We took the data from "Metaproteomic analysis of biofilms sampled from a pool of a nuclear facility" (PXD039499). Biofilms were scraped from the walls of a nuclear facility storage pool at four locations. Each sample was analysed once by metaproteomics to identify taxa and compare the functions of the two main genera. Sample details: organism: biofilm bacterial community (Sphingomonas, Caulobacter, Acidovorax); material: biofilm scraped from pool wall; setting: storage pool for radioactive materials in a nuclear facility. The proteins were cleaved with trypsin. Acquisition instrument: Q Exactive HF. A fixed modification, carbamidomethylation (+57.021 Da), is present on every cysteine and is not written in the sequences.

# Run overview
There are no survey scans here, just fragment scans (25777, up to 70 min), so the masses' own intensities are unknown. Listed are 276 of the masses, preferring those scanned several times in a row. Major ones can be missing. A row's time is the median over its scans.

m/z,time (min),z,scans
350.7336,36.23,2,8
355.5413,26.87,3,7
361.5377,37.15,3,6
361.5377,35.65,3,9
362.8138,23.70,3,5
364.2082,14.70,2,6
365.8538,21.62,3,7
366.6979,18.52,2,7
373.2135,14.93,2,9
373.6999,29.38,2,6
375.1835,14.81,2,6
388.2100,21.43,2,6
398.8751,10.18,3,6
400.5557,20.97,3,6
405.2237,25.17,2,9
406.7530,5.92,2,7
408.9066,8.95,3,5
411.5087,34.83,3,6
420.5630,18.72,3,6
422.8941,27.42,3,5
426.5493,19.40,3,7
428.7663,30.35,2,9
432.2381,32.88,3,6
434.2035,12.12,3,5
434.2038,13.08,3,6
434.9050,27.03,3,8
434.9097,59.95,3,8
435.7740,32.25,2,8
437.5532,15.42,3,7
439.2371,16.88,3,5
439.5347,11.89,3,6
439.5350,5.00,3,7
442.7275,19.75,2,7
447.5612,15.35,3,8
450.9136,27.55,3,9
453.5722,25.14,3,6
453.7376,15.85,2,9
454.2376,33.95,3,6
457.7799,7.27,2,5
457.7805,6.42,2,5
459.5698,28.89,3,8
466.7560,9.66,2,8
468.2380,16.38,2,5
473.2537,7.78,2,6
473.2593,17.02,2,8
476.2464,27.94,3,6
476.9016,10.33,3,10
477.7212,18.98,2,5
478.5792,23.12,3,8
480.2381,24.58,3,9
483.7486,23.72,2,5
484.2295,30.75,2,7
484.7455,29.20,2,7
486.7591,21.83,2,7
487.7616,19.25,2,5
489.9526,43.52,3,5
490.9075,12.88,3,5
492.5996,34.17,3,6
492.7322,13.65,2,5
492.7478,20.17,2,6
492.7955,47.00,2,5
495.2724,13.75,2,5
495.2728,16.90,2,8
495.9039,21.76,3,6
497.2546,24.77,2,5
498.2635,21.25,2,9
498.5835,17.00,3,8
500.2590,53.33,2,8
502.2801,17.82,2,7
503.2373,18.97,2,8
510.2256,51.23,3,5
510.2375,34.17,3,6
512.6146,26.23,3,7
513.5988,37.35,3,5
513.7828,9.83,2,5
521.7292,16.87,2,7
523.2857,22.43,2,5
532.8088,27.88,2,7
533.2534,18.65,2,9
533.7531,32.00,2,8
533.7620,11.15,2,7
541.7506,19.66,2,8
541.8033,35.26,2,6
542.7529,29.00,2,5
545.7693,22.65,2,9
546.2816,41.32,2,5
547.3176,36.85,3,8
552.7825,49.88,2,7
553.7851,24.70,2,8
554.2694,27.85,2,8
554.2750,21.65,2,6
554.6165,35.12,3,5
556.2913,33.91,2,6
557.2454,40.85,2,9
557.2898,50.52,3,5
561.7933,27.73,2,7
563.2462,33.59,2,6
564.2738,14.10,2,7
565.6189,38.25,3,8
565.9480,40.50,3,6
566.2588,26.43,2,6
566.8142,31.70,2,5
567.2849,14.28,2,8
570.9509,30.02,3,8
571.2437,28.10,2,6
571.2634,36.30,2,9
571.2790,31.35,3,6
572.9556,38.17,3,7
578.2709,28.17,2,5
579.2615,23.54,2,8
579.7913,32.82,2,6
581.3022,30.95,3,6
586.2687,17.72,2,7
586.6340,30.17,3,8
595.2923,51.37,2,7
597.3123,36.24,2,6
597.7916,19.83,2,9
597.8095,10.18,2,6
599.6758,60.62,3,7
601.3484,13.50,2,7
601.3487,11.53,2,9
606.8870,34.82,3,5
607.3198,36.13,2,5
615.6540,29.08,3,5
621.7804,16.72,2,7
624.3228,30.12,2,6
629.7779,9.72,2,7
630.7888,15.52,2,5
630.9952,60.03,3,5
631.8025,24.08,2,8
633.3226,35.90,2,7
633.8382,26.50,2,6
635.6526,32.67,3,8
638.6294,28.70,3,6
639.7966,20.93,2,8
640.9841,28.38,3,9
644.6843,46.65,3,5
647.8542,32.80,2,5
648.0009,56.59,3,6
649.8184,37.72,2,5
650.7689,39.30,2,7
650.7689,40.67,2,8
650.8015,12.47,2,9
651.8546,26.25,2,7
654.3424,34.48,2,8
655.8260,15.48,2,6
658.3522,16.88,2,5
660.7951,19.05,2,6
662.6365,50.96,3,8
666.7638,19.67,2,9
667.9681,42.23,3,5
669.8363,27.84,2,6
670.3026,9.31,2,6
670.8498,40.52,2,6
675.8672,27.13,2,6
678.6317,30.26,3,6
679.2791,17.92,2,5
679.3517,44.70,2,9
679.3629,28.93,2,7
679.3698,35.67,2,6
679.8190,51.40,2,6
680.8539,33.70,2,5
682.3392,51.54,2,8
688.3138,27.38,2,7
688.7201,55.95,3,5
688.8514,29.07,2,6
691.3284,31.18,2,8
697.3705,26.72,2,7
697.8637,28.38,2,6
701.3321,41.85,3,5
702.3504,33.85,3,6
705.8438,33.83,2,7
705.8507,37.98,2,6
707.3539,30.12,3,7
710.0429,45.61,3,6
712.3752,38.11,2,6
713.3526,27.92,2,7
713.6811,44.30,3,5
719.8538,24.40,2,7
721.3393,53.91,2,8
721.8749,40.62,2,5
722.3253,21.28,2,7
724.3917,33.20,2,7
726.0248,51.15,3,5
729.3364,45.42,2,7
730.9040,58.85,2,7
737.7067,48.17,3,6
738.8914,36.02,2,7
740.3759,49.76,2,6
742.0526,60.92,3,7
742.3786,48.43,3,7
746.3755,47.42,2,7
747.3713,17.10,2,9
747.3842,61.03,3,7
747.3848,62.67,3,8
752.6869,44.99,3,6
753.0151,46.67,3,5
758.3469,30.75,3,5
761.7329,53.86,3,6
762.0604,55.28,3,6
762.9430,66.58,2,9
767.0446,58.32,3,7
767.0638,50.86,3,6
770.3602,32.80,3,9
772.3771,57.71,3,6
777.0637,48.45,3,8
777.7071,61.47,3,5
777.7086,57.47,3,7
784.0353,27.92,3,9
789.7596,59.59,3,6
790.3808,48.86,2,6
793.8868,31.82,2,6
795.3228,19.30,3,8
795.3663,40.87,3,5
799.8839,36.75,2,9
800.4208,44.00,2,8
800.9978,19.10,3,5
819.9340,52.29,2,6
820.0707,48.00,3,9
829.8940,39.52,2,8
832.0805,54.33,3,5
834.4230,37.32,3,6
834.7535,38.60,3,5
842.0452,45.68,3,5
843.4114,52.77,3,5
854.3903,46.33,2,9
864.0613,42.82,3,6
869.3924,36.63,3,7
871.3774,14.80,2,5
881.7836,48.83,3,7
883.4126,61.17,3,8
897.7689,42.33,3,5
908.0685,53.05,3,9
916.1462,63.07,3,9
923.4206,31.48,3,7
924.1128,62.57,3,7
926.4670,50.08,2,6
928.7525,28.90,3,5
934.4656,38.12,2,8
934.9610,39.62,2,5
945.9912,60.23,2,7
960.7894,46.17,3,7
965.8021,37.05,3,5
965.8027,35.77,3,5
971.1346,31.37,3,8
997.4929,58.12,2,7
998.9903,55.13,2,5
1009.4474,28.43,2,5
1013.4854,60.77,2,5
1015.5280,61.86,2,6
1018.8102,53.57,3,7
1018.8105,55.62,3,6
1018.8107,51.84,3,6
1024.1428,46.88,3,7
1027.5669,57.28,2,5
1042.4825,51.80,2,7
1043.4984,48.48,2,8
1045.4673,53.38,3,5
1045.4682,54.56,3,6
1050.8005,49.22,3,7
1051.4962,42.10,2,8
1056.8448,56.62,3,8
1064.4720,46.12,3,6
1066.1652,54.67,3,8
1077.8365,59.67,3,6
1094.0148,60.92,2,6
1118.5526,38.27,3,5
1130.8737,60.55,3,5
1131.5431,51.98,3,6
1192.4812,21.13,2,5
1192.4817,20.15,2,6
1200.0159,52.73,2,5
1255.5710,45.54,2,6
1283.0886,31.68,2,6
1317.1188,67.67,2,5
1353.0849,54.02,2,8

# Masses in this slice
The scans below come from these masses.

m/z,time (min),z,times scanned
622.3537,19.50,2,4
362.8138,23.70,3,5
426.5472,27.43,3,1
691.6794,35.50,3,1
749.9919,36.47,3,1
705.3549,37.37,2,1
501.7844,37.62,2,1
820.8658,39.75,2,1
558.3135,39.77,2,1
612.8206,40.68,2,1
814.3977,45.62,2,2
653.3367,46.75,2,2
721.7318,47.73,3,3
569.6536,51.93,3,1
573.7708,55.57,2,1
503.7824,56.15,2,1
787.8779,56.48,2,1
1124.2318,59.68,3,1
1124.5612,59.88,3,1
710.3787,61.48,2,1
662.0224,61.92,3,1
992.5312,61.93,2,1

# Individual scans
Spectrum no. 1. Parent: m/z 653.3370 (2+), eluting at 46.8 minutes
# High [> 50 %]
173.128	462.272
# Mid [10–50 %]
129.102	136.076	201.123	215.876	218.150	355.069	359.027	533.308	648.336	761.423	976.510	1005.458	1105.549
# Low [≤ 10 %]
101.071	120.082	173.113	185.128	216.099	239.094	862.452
Possible peptides: {"SLENTLDAPFAK": "confident, 99%"}
Ion assignments:
173.128	a2
462.272	y4
201.123	b2
533.308	y5
648.336	y6
976.510	y9
1105.549	y10
129.102	y1-H2O
218.150	y2
761.423	y7
120.082	F immonium
216.099	int(NT)

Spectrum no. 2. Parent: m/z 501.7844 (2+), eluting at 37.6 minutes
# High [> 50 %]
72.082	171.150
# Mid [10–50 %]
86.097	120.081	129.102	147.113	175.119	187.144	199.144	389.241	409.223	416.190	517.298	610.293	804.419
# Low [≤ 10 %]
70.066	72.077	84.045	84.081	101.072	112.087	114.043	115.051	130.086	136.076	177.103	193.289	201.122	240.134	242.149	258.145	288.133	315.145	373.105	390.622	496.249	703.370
Possible peptides: {"VVTWQLEK": "confident, 99%"}
Ion assignments:
171.150	a2
72.082	V immonium
804.419	y6
86.097	L/I immonium
199.144	b2
517.298	y4
129.102	y1-H2O
416.190	int(TWQ)
389.241	y3
147.113	y1
101.072	Q immonium
703.370	y5
84.045	E-H2O immonium
258.145	y2-H2O
130.086	y1-NH3
315.145	int(WQ)
288.133	int(TW)
201.122	int(VT)
84.081	K-NH3 immonium
242.149	int(QL)

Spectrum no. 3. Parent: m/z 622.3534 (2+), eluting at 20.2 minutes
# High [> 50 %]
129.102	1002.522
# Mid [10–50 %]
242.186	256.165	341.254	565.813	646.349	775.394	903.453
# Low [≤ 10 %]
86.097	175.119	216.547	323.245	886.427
Possible peptides: {"LKVQEQELTR": "probable, 90%"}
Ion assignments:
1002.522	y8
903.453	y7
242.186	b2
565.813	y9++
775.394	y6
341.254	b3
646.349	y5
175.119	y1
886.427	y7-NH3
86.097	L/I immonium
323.245	b3-H2O

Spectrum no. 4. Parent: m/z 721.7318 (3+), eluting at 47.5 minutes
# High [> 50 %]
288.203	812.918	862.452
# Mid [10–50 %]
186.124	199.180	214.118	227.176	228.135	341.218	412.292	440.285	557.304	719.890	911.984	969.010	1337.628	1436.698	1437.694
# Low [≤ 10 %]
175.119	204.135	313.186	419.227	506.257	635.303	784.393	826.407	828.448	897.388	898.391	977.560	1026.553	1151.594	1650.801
Possible peptides: {"ILNVVGEPIDERGPVATDLR": "confident, 99%"}
Ion assignments:
288.203	y2
812.918	y15++
862.452	y16++
969.010	y18++
341.218	b3
557.304	y10++
719.890	y13++
199.180	a2
227.176	b2
186.124	int(NV-CO)
911.984	y17++
440.285	b4
228.135	int(LN)
412.292	a4
214.118	int(NV)
313.186	int(NVV)
175.119	y1
828.448	y8

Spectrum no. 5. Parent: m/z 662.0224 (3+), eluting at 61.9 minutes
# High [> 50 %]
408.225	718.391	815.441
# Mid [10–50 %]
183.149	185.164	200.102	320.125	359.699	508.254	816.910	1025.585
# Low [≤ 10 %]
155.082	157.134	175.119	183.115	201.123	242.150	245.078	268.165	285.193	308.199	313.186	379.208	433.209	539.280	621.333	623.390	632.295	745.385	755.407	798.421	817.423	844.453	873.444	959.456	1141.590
Possible peptides: {"GAAIGDFIVDPLPPIEFGR": "confident, 99%"}
Ion assignments:
815.441	y7
408.225	y7++
718.391	y6
1025.585	y9
359.699	y6++
200.102	b3
320.125	int(GDF)
508.254	y4
621.333	y5
313.186	b4
285.193	a4
379.208	y3
175.119	y1
433.209	int(IGDF)
242.150	int(AIG)
844.453	b9
798.421	y7-NH3
745.385	b8
308.199	int(PLP)
632.295	b7

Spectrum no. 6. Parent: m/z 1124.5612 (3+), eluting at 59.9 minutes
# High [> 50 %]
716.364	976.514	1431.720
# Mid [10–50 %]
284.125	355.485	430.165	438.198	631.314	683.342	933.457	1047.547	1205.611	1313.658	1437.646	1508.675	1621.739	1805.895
Possible peptides: {"YLGPEAPEETLIWQDPVPEGTAPSDAAVAAFK via the M+2 peak": "possible, 60%"}
Ion assignments:
976.514	y10
1431.720	y15
716.364	y15++
1047.547	y11
1313.658	b12
1205.611	y13
631.314	b6
284.125	int(GPE)

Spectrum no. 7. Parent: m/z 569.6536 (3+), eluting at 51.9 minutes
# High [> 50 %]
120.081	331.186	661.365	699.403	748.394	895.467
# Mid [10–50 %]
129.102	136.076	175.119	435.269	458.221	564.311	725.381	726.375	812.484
Possible peptides: {"LKTEQVIFSPEFLR": "confident, 98%"}
Ion assignments:
895.467	y7
661.365	y5
120.081	F immonium
748.394	y6
699.403	b6
331.186	y5++
435.269	y3
175.119	y1
564.311	y4
812.484	b7
458.221	int(TEQV)

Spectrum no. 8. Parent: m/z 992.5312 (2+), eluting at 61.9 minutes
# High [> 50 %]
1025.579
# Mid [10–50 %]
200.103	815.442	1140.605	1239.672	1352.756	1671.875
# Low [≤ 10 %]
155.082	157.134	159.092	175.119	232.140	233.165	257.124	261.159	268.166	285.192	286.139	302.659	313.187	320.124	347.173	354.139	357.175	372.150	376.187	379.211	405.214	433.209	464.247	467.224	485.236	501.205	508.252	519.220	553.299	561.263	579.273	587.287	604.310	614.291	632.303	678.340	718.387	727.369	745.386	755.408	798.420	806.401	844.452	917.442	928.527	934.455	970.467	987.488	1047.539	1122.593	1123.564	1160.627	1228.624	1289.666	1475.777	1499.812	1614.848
Same neutral mass as scan 5, at another charge and at about the same time. Shared peaks include scan 5's b8, b9, y1, y3, y4, y6, y7 and y9.
Possible peptides: {"GAAIGDFIVDPLPPIEFGR": "confident, 99%"}
Ion assignments:
1025.579	y9
815.442	y7
1239.672	y11
1140.605	y10
1352.756	y12
200.103	b3
1671.875	y15
632.303	b7
379.211	y3
1499.812	y13
433.209	int(IGDF)
320.124	int(GDF)
798.420	y7-NH3
614.291	b7-H2O
285.192	a4
718.387	y6
467.224	b6-H2O
313.187	b4
745.386	b8
508.252	y4
233.165	int(FI-CO)
485.236	b6
1614.848	y14
604.310	y5-NH3
232.140	y2
261.159	int(FI)
727.369	b8-H2O
357.175	int(AIGD)
175.119	y1
1122.593	y10-H2O
928.527	y8
286.139	int(IGD)
376.187	int(DFI)
1123.564	y10-NH3
844.452	b9

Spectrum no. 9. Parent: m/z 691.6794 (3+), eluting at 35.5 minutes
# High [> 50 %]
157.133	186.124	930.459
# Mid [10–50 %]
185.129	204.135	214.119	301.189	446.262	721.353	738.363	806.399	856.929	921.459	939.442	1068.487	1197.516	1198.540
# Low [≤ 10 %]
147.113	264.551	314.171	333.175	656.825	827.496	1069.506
Possible peptides: {"NVFTGLESRPYSTATSSQK": "probable, 90%"}
Ion assignments:
186.124	a2
930.459	y17++
856.929	y16++
806.399	y15++
214.119	b2
921.459	y17-H2O++
721.353	y13++
1069.506	y10
147.113	y1
656.825	y12++
Probable co-eluting peptide: ALEESNYELEGK, 2+, precursor 691.33. Ions: b2 185.129, y2 204.135, b3 314.171, y3 333.175, y4 446.262, y6 738.363, y8 939.442, y9 1068.487

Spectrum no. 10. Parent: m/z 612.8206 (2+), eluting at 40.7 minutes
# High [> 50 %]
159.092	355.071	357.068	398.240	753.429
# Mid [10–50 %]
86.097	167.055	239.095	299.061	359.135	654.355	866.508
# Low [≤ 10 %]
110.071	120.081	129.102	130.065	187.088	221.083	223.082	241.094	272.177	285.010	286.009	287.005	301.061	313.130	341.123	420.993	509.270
Possible peptides: {"DGWIVQQPGPK": "probable, 90%"}
Ion assignments:
159.092	W immonium
753.429	y7
398.240	y4
359.135	b3
866.508	y8
654.355	y6
86.097	L/I immonium
129.102	y1-H2O
341.123	b3-H2O
509.270	y5-NH3

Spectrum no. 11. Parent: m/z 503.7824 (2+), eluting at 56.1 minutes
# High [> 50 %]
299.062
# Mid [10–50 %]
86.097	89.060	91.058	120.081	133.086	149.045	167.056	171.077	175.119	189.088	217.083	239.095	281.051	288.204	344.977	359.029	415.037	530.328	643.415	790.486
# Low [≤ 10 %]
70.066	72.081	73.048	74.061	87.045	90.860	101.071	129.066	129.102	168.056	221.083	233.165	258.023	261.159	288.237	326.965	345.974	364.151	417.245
Possible peptides: {"TDFLLELR": "confident, 99%"}
Ion assignments:
120.081	F immonium
530.328	y4
217.083	b2
86.097	L/I immonium
288.204	y2
643.415	y5
790.486	y6
189.088	a2
175.119	y1
417.245	y3
364.151	b3
74.061	a1

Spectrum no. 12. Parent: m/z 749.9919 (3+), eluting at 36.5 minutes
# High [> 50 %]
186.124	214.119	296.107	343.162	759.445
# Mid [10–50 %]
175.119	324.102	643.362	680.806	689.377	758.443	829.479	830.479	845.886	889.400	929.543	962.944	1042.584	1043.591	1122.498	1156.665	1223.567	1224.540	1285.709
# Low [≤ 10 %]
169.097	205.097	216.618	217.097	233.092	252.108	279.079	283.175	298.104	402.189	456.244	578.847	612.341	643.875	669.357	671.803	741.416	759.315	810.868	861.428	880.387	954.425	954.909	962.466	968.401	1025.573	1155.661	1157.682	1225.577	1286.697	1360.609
Possible peptides: {"CYFSATSAHTCTGDGGGMVLR": "confident, 99%"}
Ion assignments:
296.107	a2
962.944	y19++
1223.567	y12
324.102	b2
689.377	y7
889.400	y18++
1122.498	y11
845.886	y17++
175.119	y1
680.806	y13++
1360.609	y13
861.428	y9
671.803	y13-H2O++
954.425	y19-NH3++
962.466	y10
880.387	y18-H2O++

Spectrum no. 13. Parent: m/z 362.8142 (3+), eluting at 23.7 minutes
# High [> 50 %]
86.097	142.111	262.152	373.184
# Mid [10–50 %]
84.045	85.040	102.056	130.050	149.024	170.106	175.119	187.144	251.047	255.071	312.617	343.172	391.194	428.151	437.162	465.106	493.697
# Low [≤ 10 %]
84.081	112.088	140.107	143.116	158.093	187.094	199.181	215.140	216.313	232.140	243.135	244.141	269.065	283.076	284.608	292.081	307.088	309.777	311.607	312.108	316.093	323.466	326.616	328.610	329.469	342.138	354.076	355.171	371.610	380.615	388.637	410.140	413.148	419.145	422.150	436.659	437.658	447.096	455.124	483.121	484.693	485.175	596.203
Possible peptides: unassigned

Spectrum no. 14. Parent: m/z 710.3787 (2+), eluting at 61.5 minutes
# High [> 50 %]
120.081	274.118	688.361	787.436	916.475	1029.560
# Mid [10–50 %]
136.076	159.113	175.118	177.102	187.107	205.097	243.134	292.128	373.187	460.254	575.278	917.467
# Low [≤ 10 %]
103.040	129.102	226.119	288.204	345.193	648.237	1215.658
Possible peptides: {"GFSVLEVLDAVDR": "confident, 99%"}
Ion assignments:
916.475	y8
1029.560	y9
688.361	y6
787.436	y7
274.118	b3-H2O
120.081	F immonium
460.254	y4
175.118	y1
177.102	a2
292.128	b3
205.097	b2
575.278	y5
373.187	b4-H2O
243.134	int(LE)
159.113	int(SV-CO)
187.107	int(SV)
1215.658	y11

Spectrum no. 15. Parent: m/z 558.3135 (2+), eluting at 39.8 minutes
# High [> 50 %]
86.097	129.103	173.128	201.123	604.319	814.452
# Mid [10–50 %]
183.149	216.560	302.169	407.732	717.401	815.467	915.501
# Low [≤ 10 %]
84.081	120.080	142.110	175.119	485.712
Possible peptides: {"TVTPIGQFPR": "confident, 99%"}
Ion assignments:
173.128	a2
814.452	y7
201.123	b2
86.097	L/I immonium
604.319	y5
915.501	y8
407.732	y7++
302.169	b3
717.401	y6
175.119	y1
120.080	F immonium

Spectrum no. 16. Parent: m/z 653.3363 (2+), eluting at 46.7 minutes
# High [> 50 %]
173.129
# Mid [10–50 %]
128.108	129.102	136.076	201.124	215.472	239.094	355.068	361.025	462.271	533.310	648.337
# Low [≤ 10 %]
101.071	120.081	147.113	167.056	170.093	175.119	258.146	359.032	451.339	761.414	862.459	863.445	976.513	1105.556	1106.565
Same precursor as scan 1 and at about the same time. Recurring here: that scan's b2, y4, y5, y6, y7, y9 and y10.
Possible peptides: {"SLENTLDAPFAK": "confident, 99%"}
Ion assignments:
173.129	a2
201.124	b2
462.271	y4
648.337	y6
129.102	y1-H2O
533.310	y5
1106.565	y10 13C
976.513	y9
1105.556	y10
761.414	y7
120.081	F immonium
147.113	y1

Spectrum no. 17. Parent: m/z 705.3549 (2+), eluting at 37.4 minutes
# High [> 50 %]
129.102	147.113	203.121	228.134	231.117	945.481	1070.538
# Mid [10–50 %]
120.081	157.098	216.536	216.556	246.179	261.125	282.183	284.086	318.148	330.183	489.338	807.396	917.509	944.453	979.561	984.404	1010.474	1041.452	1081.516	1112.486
Possible peptides: not identified

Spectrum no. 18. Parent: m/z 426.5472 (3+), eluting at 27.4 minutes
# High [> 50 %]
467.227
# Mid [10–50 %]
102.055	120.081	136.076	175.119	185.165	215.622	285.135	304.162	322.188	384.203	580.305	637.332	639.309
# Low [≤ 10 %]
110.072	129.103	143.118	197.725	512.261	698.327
Possible peptides: {"FHVQEGIYER": "confident, 99%"}
Ion assignments:
467.227	y3
136.076	Y immonium
175.119	y1
285.135	b2
384.203	b3
120.081	F immonium
304.162	y2
580.305	y4
637.332	y5
102.055	E immonium
110.072	H immonium
698.327	b6
512.261	b4

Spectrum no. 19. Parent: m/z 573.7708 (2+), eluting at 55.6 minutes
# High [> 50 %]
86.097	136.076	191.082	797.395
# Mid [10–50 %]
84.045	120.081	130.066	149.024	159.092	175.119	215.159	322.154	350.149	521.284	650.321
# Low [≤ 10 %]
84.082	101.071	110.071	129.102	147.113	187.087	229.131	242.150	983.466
Possible peptides: {"YWFEQFAR": "confident, 99%"}
Ion assignments:
797.395	y6
136.076	Y immonium
322.154	a2
120.081	F immonium
175.119	y1
650.321	y5
159.092	W immonium
84.045	E-H2O immonium
521.284	y4
350.149	b2
983.466	y7
101.071	Q immonium
229.131	y2-NH3

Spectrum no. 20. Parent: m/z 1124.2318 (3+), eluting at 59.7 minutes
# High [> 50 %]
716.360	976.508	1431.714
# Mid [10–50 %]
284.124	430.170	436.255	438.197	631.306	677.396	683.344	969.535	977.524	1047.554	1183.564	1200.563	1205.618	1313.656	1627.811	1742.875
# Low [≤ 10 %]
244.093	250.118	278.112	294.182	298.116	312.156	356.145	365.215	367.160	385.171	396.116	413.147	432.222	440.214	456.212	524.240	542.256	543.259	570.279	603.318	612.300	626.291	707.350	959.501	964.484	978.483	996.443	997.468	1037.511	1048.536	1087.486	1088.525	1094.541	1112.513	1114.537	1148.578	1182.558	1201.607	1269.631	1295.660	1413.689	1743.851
Possible peptides: {"YLGPEAPEETLIWQDPVPEGTAPSDAAVAAFK via the M+1 peak": "probable, 90%"}
Ion assignments:
1431.714	y15
976.508	y10
716.360	y15++
1205.618	y13
1313.656	b12
1047.554	y11
1627.811	b14
1200.563	b11
430.170	int(WQD)
284.124	int(GPE)
436.255	y4
677.396	y7
1183.564	b11-H2O 13C
631.306	b6
1742.875	y18
707.350	y15-H2O++
294.182	y2
456.212	int(PEGTA)
1087.486	b10
1413.689	y15-H2O
1148.578	y12
603.318	y13++
244.093	int(QD)
1295.660	b12-H2O
385.171	int(PEGT)
356.145	int(PEE)
1182.558	b11-H2O
959.501	y10-NH3
570.279	int(PEETL)
543.259	int(IWQD)
312.156	int(DPV)
440.214	int(QDPV)
542.256	b5-H2O
365.215	y3

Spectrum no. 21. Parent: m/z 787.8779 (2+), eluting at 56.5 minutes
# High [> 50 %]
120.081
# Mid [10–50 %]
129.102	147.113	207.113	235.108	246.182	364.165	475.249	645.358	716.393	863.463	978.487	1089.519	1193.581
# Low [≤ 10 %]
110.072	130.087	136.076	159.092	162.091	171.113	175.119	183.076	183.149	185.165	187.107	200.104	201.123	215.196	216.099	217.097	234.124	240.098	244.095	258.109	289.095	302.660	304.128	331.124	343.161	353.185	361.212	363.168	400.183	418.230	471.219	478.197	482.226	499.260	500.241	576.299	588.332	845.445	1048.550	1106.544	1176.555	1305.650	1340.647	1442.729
Possible peptides: {"FSFSQDFAGLGGDVK": "confident, 99%"}
Ion assignments:
120.081	F immonium
978.487	y10
207.113	a2
645.358	y7
235.108	b2
1193.581	y12
863.463	y9
475.249	y5
716.393	y8
246.182	y2
129.102	y1-H2O
147.113	y1
364.165	b3-H2O
1089.519	y11-NH3
217.097	b2-H2O
588.332	y6
1106.544	y11
1340.647	y13
418.230	y4
478.197	int(FSQD)
331.124	int(SQD)
244.095	int(QD)
130.087	y1-NH3
216.099	int(SQ)
363.168	int(FSQ)
343.161	int(LGGD)
1176.555	y12-NH3
361.212	y3
845.445	y9-H2O
171.113	int(GL)

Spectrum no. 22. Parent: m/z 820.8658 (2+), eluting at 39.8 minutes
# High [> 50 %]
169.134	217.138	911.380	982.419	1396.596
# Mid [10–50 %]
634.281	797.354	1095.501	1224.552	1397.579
Possible peptides: {"IMGDELANYGDRSEA": "confident, 99%"}
Ion assignments:
982.419	y9
1396.596	y13
911.380	y8
217.138	a2
634.281	y6
1095.501	y10
1224.552	y11
797.354	y7

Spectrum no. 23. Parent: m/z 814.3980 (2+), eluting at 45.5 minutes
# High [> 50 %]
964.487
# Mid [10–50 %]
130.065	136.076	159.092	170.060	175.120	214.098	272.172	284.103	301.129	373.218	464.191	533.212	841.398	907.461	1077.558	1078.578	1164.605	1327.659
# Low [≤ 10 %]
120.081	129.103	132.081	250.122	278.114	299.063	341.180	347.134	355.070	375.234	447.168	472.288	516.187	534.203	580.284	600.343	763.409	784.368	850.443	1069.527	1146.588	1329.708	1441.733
Possible peptides: {"WNYSIGGSYQVTPR": "confident, 99%"}
Ion assignments:
964.487	y9
159.092	W immonium
301.129	b2
1164.605	y11
284.103	b2-NH3
1327.659	y12
1077.558	y10
272.172	y2
907.461	y8
175.120	y1
136.076	Y immonium
533.212	b4-H2O
373.218	y3
464.191	b3
763.409	y6
447.168	b3-NH3
850.443	y7
534.203	b4-NH3
278.114	int(NY)
1441.733	y13
600.343	y5
472.288	y4
1146.588	y11-H2O

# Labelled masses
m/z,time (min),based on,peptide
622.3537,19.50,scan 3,LKVQEQELTR
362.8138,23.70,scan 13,unknown
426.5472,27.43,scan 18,FHVQEGIYER
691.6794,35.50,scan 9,NVFTGLESRPYSTATSSQK
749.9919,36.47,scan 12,CYFSATSAHTCTGDGGGMVLR
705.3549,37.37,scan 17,unknown
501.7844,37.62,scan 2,VVTWQLEK
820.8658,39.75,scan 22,IMGDELANYGDRSEA
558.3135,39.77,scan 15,TVTPIGQFPR
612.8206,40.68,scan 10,DGWIVQQPGPK
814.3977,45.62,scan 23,WNYSIGGSYQVTPR
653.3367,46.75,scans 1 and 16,SLENTLDAPFAK
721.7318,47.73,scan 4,ILNVVGEPIDERGPVATDLR
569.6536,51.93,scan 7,LKTEQVIFSPEFLR
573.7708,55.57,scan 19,YWFEQFAR
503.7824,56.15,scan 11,TDFLLELR
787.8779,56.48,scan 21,FSFSQDFAGLGGDVK
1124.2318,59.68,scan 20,YLGPEAPEETLIWQDPVPEGTAPSDAAVAAFK via the M+1 peak
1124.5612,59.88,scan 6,YLGPEAPEETLIWQDPVPEGTAPSDAAVAAFK via the M+2 peak (uncertain)
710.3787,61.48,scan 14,GFSVLEVLDAVDR
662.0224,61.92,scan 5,GAAIGDFIVDPLPPIEFGR
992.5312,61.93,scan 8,GAAIGDFIVDPLPPIEFGR